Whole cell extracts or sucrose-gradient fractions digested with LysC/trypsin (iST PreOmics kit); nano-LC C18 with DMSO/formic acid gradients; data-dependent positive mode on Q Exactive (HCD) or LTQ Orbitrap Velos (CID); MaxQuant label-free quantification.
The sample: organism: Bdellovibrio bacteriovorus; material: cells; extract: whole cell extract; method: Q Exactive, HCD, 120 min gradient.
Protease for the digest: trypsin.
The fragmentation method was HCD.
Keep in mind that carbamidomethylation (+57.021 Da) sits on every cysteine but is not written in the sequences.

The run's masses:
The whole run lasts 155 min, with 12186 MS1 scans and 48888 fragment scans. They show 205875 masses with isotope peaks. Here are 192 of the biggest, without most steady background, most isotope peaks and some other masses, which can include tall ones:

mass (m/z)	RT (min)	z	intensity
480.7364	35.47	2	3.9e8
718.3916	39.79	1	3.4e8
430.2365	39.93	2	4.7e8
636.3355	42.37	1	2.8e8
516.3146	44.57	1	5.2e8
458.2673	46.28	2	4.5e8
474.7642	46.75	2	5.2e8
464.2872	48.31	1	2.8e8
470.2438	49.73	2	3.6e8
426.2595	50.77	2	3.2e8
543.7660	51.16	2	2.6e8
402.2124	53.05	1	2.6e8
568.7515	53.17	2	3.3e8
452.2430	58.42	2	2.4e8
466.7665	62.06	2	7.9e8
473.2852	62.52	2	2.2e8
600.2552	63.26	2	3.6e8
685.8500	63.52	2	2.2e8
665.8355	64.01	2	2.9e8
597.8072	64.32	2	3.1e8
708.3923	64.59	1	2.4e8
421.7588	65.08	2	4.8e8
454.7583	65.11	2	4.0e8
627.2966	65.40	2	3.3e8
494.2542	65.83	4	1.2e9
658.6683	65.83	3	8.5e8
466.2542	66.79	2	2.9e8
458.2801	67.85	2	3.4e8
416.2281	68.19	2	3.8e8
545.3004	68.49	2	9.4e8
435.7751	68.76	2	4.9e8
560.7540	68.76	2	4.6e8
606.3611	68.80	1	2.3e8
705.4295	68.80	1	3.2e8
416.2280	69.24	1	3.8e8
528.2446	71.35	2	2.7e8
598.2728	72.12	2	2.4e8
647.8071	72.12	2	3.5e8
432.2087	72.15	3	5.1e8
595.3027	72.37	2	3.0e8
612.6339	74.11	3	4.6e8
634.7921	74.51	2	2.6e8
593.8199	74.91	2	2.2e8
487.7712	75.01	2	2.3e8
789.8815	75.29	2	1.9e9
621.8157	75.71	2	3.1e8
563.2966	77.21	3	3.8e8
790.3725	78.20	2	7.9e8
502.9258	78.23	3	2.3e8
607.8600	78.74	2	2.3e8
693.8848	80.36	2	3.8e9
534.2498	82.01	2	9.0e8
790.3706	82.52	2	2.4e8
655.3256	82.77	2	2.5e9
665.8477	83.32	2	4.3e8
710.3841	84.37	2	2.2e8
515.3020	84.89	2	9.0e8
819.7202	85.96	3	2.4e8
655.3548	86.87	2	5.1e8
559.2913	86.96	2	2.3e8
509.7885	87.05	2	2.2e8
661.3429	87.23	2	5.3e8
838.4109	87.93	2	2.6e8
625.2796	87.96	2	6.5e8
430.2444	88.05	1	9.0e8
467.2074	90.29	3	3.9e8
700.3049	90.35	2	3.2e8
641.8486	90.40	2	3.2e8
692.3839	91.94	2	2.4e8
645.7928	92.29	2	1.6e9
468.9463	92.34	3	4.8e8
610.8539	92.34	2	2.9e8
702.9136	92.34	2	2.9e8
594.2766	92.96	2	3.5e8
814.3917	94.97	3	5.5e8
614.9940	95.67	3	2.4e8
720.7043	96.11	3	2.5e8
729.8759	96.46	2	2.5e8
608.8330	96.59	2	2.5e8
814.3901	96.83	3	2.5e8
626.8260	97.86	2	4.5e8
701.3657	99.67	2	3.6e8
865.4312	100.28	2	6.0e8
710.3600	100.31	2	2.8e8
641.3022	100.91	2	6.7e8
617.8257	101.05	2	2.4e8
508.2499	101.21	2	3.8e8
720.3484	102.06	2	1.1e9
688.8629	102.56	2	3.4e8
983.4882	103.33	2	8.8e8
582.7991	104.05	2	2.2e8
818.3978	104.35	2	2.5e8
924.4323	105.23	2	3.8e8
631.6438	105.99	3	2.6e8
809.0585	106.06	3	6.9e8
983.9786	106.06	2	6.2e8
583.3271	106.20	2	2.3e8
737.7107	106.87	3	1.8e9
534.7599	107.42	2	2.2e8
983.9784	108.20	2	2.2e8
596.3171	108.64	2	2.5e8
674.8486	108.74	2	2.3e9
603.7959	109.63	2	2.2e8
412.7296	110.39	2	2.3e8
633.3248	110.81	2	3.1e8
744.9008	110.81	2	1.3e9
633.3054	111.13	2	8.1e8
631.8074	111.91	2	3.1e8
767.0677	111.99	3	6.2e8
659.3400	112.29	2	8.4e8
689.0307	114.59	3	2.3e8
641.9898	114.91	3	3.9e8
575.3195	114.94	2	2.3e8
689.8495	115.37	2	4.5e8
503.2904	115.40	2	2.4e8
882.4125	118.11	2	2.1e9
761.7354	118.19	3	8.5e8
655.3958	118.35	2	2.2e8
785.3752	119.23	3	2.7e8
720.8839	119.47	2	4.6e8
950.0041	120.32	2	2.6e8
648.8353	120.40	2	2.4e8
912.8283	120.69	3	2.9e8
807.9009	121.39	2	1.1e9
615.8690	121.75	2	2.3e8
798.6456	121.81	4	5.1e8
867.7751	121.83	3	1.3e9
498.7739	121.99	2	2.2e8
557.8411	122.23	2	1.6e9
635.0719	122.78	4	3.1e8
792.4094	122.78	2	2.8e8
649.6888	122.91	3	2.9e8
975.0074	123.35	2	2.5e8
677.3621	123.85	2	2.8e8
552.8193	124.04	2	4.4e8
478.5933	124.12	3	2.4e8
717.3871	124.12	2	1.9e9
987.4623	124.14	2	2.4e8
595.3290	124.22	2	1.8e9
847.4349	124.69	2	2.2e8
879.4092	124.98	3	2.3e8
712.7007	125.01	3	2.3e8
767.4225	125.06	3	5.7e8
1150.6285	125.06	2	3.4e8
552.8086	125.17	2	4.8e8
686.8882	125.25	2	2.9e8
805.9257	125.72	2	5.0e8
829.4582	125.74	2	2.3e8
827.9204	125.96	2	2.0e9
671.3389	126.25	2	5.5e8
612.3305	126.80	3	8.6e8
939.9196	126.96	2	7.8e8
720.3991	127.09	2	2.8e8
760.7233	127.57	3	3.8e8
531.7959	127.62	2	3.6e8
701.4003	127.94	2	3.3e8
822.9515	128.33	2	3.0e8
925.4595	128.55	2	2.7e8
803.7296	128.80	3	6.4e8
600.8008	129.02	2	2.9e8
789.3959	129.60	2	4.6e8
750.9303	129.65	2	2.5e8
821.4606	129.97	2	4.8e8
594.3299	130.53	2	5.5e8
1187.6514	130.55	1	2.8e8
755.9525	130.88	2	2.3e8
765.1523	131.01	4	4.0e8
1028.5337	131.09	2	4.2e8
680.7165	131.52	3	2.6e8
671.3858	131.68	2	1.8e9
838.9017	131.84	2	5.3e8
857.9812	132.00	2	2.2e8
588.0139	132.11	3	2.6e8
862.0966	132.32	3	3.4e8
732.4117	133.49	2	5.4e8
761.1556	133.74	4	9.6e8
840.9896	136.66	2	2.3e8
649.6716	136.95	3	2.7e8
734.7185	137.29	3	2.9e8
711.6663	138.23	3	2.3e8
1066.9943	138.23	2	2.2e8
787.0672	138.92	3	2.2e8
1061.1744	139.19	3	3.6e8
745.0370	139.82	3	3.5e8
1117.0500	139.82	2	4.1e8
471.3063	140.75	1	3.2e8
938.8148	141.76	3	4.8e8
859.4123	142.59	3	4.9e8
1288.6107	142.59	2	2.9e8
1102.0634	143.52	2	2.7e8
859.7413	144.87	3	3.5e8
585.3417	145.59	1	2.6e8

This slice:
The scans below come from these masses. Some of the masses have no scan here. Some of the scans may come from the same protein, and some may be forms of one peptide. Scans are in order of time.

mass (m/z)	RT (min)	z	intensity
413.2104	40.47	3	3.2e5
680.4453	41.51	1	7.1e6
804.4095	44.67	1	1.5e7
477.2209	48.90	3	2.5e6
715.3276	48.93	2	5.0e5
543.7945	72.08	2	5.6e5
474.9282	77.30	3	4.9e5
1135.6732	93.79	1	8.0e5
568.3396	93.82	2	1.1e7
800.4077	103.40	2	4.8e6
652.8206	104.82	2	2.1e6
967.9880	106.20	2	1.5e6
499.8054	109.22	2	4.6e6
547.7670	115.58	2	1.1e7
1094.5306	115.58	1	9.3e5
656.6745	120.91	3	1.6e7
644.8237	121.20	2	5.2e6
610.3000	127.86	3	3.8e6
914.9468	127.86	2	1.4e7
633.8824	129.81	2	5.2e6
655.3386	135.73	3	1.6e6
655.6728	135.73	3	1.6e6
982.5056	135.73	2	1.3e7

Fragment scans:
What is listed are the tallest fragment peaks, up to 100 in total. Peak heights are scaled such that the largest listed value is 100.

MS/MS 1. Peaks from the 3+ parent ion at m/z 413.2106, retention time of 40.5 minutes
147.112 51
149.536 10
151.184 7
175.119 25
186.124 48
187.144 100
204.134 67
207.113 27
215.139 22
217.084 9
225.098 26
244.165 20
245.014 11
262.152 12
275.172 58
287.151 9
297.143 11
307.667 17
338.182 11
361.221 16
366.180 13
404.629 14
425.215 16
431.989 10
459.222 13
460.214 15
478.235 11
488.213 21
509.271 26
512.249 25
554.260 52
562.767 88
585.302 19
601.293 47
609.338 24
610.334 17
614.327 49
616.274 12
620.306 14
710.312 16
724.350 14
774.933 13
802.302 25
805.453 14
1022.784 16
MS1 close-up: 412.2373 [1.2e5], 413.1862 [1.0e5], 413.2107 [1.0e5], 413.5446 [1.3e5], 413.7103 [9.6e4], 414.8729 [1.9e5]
Ions assigned:
147.112  y1
204.134  y2
275.172  y3
509.271  y5
562.767  y10++
601.293  b5
186.124  y2-H2O
620.306  y6-NH3
554.260  y10-NH3++
ID: IDRSEQSFAGK, 99%

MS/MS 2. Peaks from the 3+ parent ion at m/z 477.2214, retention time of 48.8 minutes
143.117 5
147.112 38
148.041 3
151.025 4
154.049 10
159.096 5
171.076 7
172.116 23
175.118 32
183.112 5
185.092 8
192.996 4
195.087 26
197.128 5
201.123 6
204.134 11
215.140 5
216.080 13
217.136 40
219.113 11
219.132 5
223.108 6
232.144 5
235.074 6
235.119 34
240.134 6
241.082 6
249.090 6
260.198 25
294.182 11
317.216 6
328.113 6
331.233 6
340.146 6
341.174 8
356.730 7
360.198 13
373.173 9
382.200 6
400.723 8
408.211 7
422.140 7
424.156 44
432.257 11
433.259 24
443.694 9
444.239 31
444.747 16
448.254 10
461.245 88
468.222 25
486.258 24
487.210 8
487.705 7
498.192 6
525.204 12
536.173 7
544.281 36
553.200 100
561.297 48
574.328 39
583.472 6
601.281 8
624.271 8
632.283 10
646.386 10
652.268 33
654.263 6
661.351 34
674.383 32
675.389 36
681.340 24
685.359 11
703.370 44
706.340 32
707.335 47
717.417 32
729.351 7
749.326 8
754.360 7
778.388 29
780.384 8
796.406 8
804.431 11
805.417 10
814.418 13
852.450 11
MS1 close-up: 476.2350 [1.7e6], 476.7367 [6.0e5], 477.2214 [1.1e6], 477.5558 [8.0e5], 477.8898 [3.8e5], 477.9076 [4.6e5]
Ions assigned:
147.112  y1
294.182  y2
544.281  y4
681.340  y5
341.174  y5++
778.388  y6
195.087  b2
424.156  b4
553.200  b5
652.268  b6
749.326  b7
443.694  b8++
487.210  b9++
536.173  b5-NH3
525.204  a5
624.271  a6
632.283  internal PHSYF
ID: HGNDEVPHSYFK, 99%

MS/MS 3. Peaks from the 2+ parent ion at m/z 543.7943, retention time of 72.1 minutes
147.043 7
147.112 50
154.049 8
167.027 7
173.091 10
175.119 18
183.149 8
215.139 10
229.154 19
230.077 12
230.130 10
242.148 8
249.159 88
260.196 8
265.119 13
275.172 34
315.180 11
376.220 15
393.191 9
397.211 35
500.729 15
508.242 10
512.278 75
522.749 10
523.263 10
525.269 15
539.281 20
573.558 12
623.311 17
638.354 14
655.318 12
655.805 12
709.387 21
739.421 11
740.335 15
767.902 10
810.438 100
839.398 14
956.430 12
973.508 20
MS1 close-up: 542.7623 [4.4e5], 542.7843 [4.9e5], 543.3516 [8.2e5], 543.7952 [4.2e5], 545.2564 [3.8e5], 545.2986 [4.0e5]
Ions assigned:
147.112  y1
397.211  y3
525.269  y4
638.354  y5
709.387  y6
810.438  y7
973.508  y8
508.242  y4-NH3
249.159  a2
173.091  internal TA
265.119  internal YT
ID: IYTALQSYK, 99%

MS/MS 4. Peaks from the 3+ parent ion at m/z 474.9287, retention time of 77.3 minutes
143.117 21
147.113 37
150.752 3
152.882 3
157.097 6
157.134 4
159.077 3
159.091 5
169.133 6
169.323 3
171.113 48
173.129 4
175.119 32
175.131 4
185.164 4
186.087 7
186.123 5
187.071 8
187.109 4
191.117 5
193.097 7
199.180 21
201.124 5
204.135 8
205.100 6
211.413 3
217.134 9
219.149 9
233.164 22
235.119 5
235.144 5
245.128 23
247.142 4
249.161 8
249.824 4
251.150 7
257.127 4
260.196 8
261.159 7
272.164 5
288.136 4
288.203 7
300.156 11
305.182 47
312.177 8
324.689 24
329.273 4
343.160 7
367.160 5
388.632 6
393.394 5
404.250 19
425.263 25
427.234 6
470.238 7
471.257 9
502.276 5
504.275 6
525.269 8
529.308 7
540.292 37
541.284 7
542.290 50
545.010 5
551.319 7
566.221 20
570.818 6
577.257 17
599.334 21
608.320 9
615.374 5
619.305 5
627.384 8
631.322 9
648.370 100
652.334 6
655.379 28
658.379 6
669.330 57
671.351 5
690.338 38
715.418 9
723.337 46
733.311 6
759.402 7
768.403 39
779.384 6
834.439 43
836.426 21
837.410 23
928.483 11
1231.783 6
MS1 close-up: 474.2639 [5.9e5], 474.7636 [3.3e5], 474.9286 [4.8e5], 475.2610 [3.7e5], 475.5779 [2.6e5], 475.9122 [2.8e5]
Ions assigned:
175.119  y1
312.177  y2
425.263  y3
540.292  y4
669.330  y5
768.403  y6
186.123  b2
471.257  b5
542.290  b6
655.379  b7
525.269  b6-NH3
627.384  a7
343.160  internal GDVA
ID: KGDVAAIVEDLHR, 99%

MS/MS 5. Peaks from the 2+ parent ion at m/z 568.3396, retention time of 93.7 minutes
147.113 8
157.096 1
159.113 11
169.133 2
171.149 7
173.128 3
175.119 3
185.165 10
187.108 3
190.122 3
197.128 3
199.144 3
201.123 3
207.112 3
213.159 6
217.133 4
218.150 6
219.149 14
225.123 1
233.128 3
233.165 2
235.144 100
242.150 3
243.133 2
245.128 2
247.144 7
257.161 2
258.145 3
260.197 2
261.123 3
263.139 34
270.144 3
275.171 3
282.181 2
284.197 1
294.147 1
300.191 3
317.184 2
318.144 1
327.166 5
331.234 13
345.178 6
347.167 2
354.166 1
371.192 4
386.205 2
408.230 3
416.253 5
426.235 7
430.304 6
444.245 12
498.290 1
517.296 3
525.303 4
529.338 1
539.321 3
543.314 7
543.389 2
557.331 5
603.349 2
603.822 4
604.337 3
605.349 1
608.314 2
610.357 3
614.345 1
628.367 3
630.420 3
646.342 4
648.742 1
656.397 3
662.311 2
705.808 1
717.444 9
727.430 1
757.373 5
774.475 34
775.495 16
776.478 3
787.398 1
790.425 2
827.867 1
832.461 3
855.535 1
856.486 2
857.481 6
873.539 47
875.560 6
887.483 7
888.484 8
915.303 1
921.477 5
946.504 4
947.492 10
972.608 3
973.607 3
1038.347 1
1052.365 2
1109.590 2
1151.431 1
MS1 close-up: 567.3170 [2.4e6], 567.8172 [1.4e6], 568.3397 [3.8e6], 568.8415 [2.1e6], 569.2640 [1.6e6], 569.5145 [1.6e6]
Ions assigned:
147.113  y1
218.150  y2
331.234  y3
430.304  y4
543.389  y5
630.420  y6
717.444  y7
774.475  y8
873.539  y9
972.608  y10
263.139  b2
201.123  y2-NH3
855.535  y9-H2O
245.128  b2-H2O
235.144  a2
157.096  internal VG
171.149  internal VV-CO
185.165  internal LV-CO
199.144  internal VV
213.159  internal LV
282.181  internal SLV-H2O
284.197  internal VLA
300.191  internal SLV
345.178  internal GSSL
973.607  y10 iso1
ID: YVVGSSLVLAK, 99%

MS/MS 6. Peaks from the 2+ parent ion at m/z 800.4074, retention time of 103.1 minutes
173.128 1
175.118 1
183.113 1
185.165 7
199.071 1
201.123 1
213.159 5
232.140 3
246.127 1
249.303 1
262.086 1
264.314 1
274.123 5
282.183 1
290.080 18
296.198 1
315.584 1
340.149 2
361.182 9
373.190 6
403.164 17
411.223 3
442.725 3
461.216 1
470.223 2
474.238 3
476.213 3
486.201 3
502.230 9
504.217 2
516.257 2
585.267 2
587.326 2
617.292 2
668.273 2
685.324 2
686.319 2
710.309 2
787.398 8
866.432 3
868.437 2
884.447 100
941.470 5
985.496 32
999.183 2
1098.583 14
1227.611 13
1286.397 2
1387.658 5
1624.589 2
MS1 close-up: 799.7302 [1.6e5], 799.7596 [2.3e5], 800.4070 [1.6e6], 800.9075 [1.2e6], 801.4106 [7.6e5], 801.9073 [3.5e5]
Ions assigned:
175.118  y1
232.140  y2
361.182  y3
476.213  y4
787.398  y7
884.447  y8
442.725  y8++
985.496  y9
1098.583  y10
1227.611  y11
1387.658  y12
213.159  b2
373.190  b3
502.230  b4
866.432  y8-H2O
685.324  y12-H2O++
185.165  a2
474.238  a4
246.127  internal LC-CO
262.086  internal CE-CO
274.123  internal LC
290.080  internal CE
403.164  internal LCE
ID: VLCELTPPLTDEGR, 99%

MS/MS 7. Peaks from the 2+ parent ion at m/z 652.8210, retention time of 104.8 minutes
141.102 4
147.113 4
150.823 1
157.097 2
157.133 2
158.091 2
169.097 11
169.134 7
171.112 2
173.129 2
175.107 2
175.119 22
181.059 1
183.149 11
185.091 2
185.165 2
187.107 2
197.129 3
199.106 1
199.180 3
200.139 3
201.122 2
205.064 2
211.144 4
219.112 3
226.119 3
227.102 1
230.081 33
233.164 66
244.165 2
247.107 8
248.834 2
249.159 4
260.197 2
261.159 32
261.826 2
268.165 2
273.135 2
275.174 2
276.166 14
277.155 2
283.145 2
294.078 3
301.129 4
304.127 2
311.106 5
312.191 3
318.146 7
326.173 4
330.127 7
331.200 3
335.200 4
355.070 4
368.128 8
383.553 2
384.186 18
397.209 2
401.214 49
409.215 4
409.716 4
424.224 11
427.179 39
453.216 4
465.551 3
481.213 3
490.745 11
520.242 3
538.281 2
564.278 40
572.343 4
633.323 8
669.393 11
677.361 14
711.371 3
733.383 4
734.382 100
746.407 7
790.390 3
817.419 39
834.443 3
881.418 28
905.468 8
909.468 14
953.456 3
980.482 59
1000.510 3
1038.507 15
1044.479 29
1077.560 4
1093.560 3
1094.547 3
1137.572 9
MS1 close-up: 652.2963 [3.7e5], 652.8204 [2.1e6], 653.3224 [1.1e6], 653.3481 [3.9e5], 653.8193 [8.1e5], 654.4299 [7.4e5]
Ions assigned:
175.119  y1
401.214  y3
564.278  y4
677.361  y5
734.382  y6
881.418  y7
1044.479  y8
261.159  b2
424.224  b3
158.091  y1-NH3
384.186  y3-NH3
817.419  y7-CH4SO
980.482  y8-CH4SO
1093.560  y9-CH4SO
233.164  a2
171.112  internal GL
199.106  internal PE-CO
205.064  internal M(ox)G
227.102  internal PE
249.159  internal LY-CO
277.155  internal LY
311.106  internal YM(ox)
318.146  internal M(ox)GL
368.128  internal YM(ox)G
481.213  internal LYM(ox)G
ID: FLYM(ox)GLYPER, 99%

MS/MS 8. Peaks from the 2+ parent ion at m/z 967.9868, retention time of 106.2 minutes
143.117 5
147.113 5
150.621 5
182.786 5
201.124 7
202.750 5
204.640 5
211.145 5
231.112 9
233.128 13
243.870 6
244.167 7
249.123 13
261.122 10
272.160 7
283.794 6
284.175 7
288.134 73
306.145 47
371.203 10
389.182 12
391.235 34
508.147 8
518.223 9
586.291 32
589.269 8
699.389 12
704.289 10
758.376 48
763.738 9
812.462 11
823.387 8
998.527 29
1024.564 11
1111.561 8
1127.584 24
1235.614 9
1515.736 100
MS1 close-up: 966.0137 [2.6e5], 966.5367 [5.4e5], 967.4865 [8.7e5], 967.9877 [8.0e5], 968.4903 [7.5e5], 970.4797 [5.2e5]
Ions assigned:
147.113  y1
284.175  y2
371.203  y3
586.291  y5
699.389  y6
812.462  y7
998.527  y9
1127.584  y10
1515.736  y13
758.376  y13++
249.123  b2
306.145  b3
1235.614  b11
231.112  b2-H2O
288.134  b3-H2O
201.124  internal LS
211.145  internal LP
233.128  internal PY-CO
261.122  internal PY
272.160  internal TGL
389.182  internal PYQ
518.223  internal PYQE
704.289  internal PYQEAD
ID: FTGLPYQEADLLSQSHK picked at isotope +1, 99%

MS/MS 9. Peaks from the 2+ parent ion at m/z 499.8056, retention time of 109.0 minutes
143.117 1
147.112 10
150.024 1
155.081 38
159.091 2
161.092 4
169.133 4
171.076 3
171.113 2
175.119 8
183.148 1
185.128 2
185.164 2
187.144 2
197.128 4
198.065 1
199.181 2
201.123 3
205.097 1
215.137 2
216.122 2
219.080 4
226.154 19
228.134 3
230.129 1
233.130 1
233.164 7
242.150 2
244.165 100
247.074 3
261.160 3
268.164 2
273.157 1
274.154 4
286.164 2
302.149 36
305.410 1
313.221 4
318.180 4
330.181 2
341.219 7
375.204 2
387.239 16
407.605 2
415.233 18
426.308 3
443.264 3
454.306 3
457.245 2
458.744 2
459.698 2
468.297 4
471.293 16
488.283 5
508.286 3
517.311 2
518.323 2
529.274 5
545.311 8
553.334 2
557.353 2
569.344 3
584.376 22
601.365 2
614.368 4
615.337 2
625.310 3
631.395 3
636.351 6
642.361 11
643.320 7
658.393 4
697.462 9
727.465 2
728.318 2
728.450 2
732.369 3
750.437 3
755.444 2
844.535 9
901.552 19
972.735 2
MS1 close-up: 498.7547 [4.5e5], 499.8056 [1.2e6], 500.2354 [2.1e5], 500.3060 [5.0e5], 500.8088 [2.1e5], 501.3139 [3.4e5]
Ions assigned:
147.112  y1
244.165  y2
471.293  y5
584.376  y6
697.462  y7
844.535  y8
901.552  y9
155.081  b2
302.149  b3
415.233  b4
642.361  b7
755.444  b8
226.154  y2-H2O
274.154  a3
387.239  a4
614.368  a7
143.117  internal IG-CO
171.113  internal IG
205.097  internal GF
228.134  internal IGG
233.164  internal FL-CO
261.160  internal FL
268.164  internal GIP
318.180  internal GFL
341.219  internal LIGG
ID: PGFLIGGIPK, 90%

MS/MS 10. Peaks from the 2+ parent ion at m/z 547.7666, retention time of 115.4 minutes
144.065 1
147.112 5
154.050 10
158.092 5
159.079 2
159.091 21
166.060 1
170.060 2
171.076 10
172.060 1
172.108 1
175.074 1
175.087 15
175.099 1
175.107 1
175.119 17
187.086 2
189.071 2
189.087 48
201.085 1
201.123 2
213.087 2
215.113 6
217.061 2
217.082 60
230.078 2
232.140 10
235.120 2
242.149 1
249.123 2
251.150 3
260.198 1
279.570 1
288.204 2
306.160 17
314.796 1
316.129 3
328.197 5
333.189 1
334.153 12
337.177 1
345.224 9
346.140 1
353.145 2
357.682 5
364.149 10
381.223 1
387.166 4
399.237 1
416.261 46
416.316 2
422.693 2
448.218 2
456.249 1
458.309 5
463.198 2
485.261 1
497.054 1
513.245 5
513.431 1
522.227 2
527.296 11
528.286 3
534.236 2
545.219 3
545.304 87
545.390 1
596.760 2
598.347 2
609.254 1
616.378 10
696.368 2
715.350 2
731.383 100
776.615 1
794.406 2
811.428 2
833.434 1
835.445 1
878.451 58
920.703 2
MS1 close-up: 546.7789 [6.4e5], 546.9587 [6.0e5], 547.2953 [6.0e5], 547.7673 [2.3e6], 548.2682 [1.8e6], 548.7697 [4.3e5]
Ions assigned:
175.119  y1
232.140  y2
345.224  y3
416.261  y4
545.304  y5
731.383  y6
878.451  y7
217.082  b2
364.149  b3
158.092  y1-NH3
215.113  y2-NH3
328.197  y3-NH3
399.237  y4-NH3
527.296  y5-H2O
357.682  y6-NH3++
346.140  b3-H2O
189.087  a2
201.085  internal EA
242.149  internal ALG
306.160  internal FW-CO
316.129  internal WE
334.153  internal FW
387.166  internal WEA
463.198  internal EFW
534.236  internal FWEA
159.091  Imm-W
ID: SEFWEALGR, 99%

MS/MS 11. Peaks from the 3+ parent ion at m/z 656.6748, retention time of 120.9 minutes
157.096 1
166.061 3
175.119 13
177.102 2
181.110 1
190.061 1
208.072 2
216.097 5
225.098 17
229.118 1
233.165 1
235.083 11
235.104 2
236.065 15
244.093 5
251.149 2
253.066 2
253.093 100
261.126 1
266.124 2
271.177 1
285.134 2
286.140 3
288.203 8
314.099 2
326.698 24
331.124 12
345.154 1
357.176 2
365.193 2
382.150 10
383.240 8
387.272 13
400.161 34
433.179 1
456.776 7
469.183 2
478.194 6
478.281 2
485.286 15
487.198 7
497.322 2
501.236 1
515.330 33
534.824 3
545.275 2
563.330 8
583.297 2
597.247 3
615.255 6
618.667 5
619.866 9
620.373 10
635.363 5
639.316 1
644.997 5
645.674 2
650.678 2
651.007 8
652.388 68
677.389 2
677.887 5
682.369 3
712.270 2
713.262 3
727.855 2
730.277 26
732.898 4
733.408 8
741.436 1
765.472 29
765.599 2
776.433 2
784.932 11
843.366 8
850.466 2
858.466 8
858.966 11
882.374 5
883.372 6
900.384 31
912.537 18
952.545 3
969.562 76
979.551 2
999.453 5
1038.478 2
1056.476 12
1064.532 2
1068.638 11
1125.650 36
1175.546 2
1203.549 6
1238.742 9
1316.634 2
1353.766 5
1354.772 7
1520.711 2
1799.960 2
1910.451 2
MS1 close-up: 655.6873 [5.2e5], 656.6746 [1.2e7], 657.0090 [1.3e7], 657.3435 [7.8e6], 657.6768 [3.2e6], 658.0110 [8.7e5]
Ions assigned:
175.119  y1
288.203  y2
387.272  y3
515.330  y4
652.388  y5
326.698  y5++
765.472  y6
383.240  y6++
912.537  y7
456.776  y7++
969.562  y8
485.286  y8++
1068.638  y9
534.824  y9++
1125.650  y10
563.330  y10++
1238.742  y11
619.866  y11++
1353.766  y12
677.389  y12++
784.932  y14++
858.466  y15++
253.093  b2
400.161  b3
487.198  b4
615.255  b5
730.277  b6
843.366  b7
900.384  b8
999.453  b9
1056.476  b10
1203.549  b11
1316.634  b12
271.177  y2-NH3
497.322  y4-H2O
635.363  y5-NH3
952.545  y8-NH3
732.898  y13-NH3++
235.083  b2-H2O
382.150  b3-H2O
469.183  b4-H2O
597.247  b5-H2O
712.270  b6-H2O
713.262  b6-NH3
882.374  b8-H2O
225.098  a2
1175.546  a11
650.678  precursor-H2O+++
651.007  precursor-NH3+++
157.096  internal GV
216.097  internal SQ
229.118  internal DL
244.093  internal QD
251.149  internal IH
266.124  internal HQ
285.134  internal HF
286.140  internal DLG
331.124  internal SQD
357.176  internal QDL
365.193  internal HQV
478.194  internal FSQD
478.281  internal IHQV
620.373  y11++ iso1
858.966  y15++ iso1
883.372  b8-H2O iso1
1354.772  y12 iso1
ID: DHFSQDLGVGFIHQVLR, 99%

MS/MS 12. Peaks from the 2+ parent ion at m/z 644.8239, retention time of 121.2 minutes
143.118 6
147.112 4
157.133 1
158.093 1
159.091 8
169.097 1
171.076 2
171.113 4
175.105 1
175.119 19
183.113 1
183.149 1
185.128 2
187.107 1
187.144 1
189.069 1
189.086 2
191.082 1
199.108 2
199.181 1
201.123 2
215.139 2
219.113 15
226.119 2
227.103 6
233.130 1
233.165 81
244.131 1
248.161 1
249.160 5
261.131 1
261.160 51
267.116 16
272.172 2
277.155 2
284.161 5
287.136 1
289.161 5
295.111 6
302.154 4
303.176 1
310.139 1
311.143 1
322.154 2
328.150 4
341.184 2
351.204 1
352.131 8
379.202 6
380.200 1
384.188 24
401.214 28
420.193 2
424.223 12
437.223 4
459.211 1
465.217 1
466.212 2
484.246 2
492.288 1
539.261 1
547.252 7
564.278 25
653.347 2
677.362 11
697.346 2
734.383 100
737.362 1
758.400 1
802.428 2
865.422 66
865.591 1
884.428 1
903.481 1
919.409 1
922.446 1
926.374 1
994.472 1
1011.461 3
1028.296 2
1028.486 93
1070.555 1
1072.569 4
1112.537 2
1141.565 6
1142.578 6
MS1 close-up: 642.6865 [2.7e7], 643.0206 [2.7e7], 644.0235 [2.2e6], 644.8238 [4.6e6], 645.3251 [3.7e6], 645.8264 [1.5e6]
Relative to scan 7, the neutral mass is about 15.99 Da lighter. Recurring here: scan 7's b2, b3, y1, y3, y4, y5 and y6. Shifted by that mass: that scan's y7 to 865.422, y8 to 1028.486.
Ions assigned:
175.119  y1
401.214  y3
564.278  y4
677.362  y5
734.383  y6
865.422  y7
1028.486  y8
1141.565  y9
261.160  b2
424.223  b3
158.093  y1-NH3
287.136  y2-NH3
384.188  y3-NH3
547.252  y4-NH3
1011.461  y8-NH3
233.165  a2
143.118  internal GL-CO
171.113  internal GL
189.069  internal MG
199.108  internal PE-CO
227.103  internal PE
249.160  internal LY-CO
267.116  internal YM-CO
277.155  internal LY
295.111  internal YM
302.154  internal MGL
352.131  internal YMG
465.217  internal LYMG
1142.578  y9 iso1
ID: FLYMGLYPER, 99%

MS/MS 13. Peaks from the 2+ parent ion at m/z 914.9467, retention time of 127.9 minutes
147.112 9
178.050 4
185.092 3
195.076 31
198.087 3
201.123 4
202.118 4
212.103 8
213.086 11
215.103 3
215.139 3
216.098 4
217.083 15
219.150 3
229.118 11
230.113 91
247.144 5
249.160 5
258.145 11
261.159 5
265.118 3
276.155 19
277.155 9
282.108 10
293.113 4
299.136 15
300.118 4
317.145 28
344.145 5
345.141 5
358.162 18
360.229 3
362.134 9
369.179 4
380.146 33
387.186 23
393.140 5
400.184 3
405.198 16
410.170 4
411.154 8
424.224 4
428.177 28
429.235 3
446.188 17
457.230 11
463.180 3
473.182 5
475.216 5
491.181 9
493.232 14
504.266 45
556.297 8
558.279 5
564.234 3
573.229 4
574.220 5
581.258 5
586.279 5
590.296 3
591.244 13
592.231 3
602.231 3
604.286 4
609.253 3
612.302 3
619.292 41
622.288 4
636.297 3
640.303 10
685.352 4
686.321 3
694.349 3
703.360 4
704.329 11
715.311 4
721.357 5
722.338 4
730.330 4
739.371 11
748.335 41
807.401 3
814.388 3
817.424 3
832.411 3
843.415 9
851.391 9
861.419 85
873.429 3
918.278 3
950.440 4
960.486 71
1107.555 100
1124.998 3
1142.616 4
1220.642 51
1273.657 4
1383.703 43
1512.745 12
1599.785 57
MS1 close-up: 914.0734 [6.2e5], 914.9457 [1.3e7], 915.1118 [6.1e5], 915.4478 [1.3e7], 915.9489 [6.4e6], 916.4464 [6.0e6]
Ions assigned:
147.112  y1
276.155  y2
405.198  y3
504.266  y4
619.292  y5
748.335  y6
861.419  y7
960.486  y8
1107.555  y9
1220.642  y10
1383.703  y11
1512.745  y12
1599.785  y13
230.113  b2
317.145  b3
446.188  b4
609.253  b5
722.338  b6
258.145  y2-H2O
387.186  y3-H2O
730.330  y6-H2O
843.415  y7-H2O
212.103  b2-H2O
213.086  b2-NH3
299.136  b3-H2O
300.118  b3-NH3
428.177  b4-H2O
591.244  b5-H2O
592.231  b5-NH3
704.329  b6-H2O
851.391  b7-H2O
202.118  a2
581.258  a5
198.087  internal QS-H2O
201.123  internal VE-CO
215.103  internal DV
216.098  internal QS
217.083  internal SE
219.150  internal FV-CO
229.118  internal VE
247.144  internal FV
249.160  internal YL-CO
261.159  internal LF
265.118  internal EY-CO
277.155  internal YL
293.113  internal EY
344.145  internal EDV
345.141  internal QSE
358.162  internal LED
360.229  internal LFV
362.134  internal SEY-H2O
380.146  internal SEY
424.224  internal YLF
457.230  internal VLED
493.232  internal SEYL
ID: TQSEYLFVLEDVEEK, 99%

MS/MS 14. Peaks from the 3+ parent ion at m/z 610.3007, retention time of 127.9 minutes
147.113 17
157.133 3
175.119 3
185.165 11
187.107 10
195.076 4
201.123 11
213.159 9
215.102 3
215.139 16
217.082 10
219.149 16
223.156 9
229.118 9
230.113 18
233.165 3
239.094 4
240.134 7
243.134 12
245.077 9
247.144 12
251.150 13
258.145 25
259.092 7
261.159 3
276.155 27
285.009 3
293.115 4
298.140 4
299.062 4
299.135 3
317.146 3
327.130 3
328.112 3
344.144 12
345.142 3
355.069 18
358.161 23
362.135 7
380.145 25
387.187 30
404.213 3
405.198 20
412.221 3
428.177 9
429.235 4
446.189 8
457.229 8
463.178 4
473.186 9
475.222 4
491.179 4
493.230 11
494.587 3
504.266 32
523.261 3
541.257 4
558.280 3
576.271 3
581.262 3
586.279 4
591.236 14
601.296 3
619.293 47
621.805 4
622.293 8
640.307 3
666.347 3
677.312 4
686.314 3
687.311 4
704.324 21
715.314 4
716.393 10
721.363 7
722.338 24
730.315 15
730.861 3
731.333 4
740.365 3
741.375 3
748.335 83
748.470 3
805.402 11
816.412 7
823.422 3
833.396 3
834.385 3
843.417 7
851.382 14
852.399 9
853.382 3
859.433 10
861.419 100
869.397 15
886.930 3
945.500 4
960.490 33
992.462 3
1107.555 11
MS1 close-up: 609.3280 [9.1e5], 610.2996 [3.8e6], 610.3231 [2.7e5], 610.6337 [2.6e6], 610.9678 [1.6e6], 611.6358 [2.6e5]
The same neutral mass as scan 13, in a different charge state and at about the same time. Recurring here: that scan's y2, y3, y4, y5, y6, y7, y8 and y9.
Ions assigned:
147.113  y1
276.155  y2
405.198  y3
504.266  y4
619.293  y5
748.335  y6
861.419  y7
960.490  y8
1107.555  y9
230.113  b2
317.146  b3
446.189  b4
722.338  b6
869.397  b7
258.145  y2-H2O
387.187  y3-H2O
299.135  b3-H2O
428.177  b4-H2O
591.236  b5-H2O
704.324  b6-H2O
185.165  internal VL-CO
187.107  internal DV-CO
201.123  internal VE-CO
213.159  internal VL
215.102  internal DV
215.139  internal LE-CO
217.082  internal SE
219.149  internal FV-CO
229.118  internal VE
233.165  internal LF-CO
243.134  internal LE
245.077  internal ED
247.144  internal FV
259.092  internal EE
261.159  internal LF
293.115  internal EY
327.130  internal QSE-H2O
344.144  internal EDV
345.142  internal QSE
358.161  internal LED
362.135  internal SEY-H2O
380.145  internal SEY
457.229  internal VLED
473.186  internal EDVE
493.230  internal SEYL
ID: TQSEYLFVLEDVEEK, 99%

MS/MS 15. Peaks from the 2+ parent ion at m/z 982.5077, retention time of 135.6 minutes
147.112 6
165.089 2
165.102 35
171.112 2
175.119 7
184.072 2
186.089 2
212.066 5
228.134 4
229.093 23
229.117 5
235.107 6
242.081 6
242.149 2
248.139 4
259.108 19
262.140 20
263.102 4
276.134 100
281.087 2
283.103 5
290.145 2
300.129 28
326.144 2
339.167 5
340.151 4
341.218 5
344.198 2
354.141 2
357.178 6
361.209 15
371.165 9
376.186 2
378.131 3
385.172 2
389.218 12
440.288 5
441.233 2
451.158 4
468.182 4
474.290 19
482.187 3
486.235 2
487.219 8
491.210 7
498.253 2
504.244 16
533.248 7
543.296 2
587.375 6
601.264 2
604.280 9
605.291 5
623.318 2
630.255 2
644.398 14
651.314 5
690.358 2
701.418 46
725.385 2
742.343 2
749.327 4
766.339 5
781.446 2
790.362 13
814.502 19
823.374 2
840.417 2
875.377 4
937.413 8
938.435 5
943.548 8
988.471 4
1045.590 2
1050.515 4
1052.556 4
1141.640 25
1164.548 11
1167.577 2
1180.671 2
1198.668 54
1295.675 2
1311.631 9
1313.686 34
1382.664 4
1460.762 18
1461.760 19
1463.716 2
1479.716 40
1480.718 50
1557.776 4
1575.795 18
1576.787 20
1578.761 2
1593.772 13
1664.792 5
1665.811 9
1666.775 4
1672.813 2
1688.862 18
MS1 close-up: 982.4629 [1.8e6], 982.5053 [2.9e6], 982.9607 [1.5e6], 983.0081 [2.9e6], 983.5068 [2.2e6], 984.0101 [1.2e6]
Ions assigned:
147.112  y1
262.140  y2
361.209  y3
474.290  y4
587.375  y5
644.398  y6
701.418  y7
814.502  y8
943.548  y9
1141.640  y11
1198.668  y12
1313.686  y13
1460.762  y14
1575.795  y15
1688.862  y16
276.134  b2
389.218  b3
504.244  b4
651.314  b5
766.339  b6
1295.675  y13-H2O
1557.776  y15-H2O
259.108  b2-NH3
486.235  b4-H2O
487.219  b4-NH3
248.139  a2
623.318  a5
171.112  internal IG
228.134  internal IGG
229.117  internal LD
235.107  internal DF-CO
242.149  internal QL
263.102  internal DF
341.218  internal IGGL
357.178  internal QLD
376.186  internal LDF
378.131  internal DFD
385.172  internal GPTE
441.233  internal PTEI
491.210  internal LDFD
498.253  internal PTEIG
1461.760  y14 iso1
1576.787  y15 iso1
ID: FQLDFDGPTEIGGLLVDK, 99%

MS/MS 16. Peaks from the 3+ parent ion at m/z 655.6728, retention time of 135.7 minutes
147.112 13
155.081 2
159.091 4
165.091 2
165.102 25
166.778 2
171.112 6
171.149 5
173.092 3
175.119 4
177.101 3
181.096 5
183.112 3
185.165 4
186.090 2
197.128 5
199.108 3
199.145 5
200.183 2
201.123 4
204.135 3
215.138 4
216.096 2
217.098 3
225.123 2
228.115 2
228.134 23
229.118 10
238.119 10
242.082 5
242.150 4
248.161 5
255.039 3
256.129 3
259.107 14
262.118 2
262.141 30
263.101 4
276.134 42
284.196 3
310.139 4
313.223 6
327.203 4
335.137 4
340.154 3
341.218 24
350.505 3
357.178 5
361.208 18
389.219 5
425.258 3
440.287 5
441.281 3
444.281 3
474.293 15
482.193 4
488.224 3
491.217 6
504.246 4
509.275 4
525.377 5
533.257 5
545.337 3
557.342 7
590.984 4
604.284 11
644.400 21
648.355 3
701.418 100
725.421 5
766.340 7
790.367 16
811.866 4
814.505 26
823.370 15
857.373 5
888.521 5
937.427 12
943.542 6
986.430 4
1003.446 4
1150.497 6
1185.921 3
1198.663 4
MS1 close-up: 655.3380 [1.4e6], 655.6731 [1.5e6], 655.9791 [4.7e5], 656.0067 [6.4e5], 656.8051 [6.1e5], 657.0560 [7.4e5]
Ions assigned:
147.112  y1
262.141  y2
361.208  y3
474.293  y4
644.400  y6
701.418  y7
814.505  y8
943.542  y9
1198.663  y12
276.134  b2
389.219  b3
504.246  b4
766.340  b6
823.370  b7
1150.497  b10
648.355  y13-H2O++
259.107  b2-NH3
1003.446  b9-H2O
155.081  internal GP
171.112  internal IG
181.096  internal PT-H2O
199.108  internal PT
201.123  internal LD-CO
228.134  internal IGG
229.118  internal LD
238.119  internal GPT-H2O
242.150  internal QL
256.129  internal GPT
263.101  internal DF
284.196  internal GLL
341.218  internal IGGL
357.178  internal QLD
491.217  internal LDFD
ID: FQLDFDGPTEIGGLLVDK picked at isotope +1, 99%

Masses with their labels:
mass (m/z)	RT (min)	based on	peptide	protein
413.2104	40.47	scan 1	IDRSEQSFAGK	astA
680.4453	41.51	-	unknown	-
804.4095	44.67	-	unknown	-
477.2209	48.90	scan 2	HGNDEVPHSYFK	astA
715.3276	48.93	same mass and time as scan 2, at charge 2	HGNDEVPHSYFK	astA
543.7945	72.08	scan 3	IYTALQSYK	amiC
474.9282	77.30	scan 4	KGDVAAIVEDLHR	amiC
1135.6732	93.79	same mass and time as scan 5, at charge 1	YVVGSSLVLAK	astA
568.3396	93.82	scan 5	YVVGSSLVLAK	astA
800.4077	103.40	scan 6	VLCELTPPLTDEGR	astA
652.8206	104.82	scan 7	FLYM(ox)GLYPER	astA
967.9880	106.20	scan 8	FTGLPYQEADLLSQSHK picked at isotope +1	astA
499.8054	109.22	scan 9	PGFLIGGIPK	-
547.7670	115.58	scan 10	SEFWEALGR	astA
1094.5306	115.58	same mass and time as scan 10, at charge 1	SEFWEALGR	astA
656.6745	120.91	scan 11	DHFSQDLGVGFIHQVLR	astA
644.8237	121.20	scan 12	FLYMGLYPER	astA
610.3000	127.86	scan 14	TQSEYLFVLEDVEEK	astA
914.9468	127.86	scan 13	TQSEYLFVLEDVEEK	astA
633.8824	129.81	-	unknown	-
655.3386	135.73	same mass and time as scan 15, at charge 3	FQLDFDGPTEIGGLLVDK	astA
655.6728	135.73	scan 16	FQLDFDGPTEIGGLLVDK picked at isotope +1	astA
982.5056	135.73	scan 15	FQLDFDGPTEIGGLLVDK	astA

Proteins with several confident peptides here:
- Scans 1, 2, 5, 6, 7, 8, 10, 11, 12, 13, 14, 15 and 16: 10 peptides of Arginine N-succinyltransferase (astA, Q6MRF7). These scans cover residues 39-49, 53-90, 95-129, 147-156, 161-183 and 185-201 of its 342 residues.
- Scans 3 and 4: 2 peptides of N-acetylmuramoyl-L-alanine amidase (amiC, Q6MJS0). These scans cover residues 155-167 and 241-249 of its 261 residues.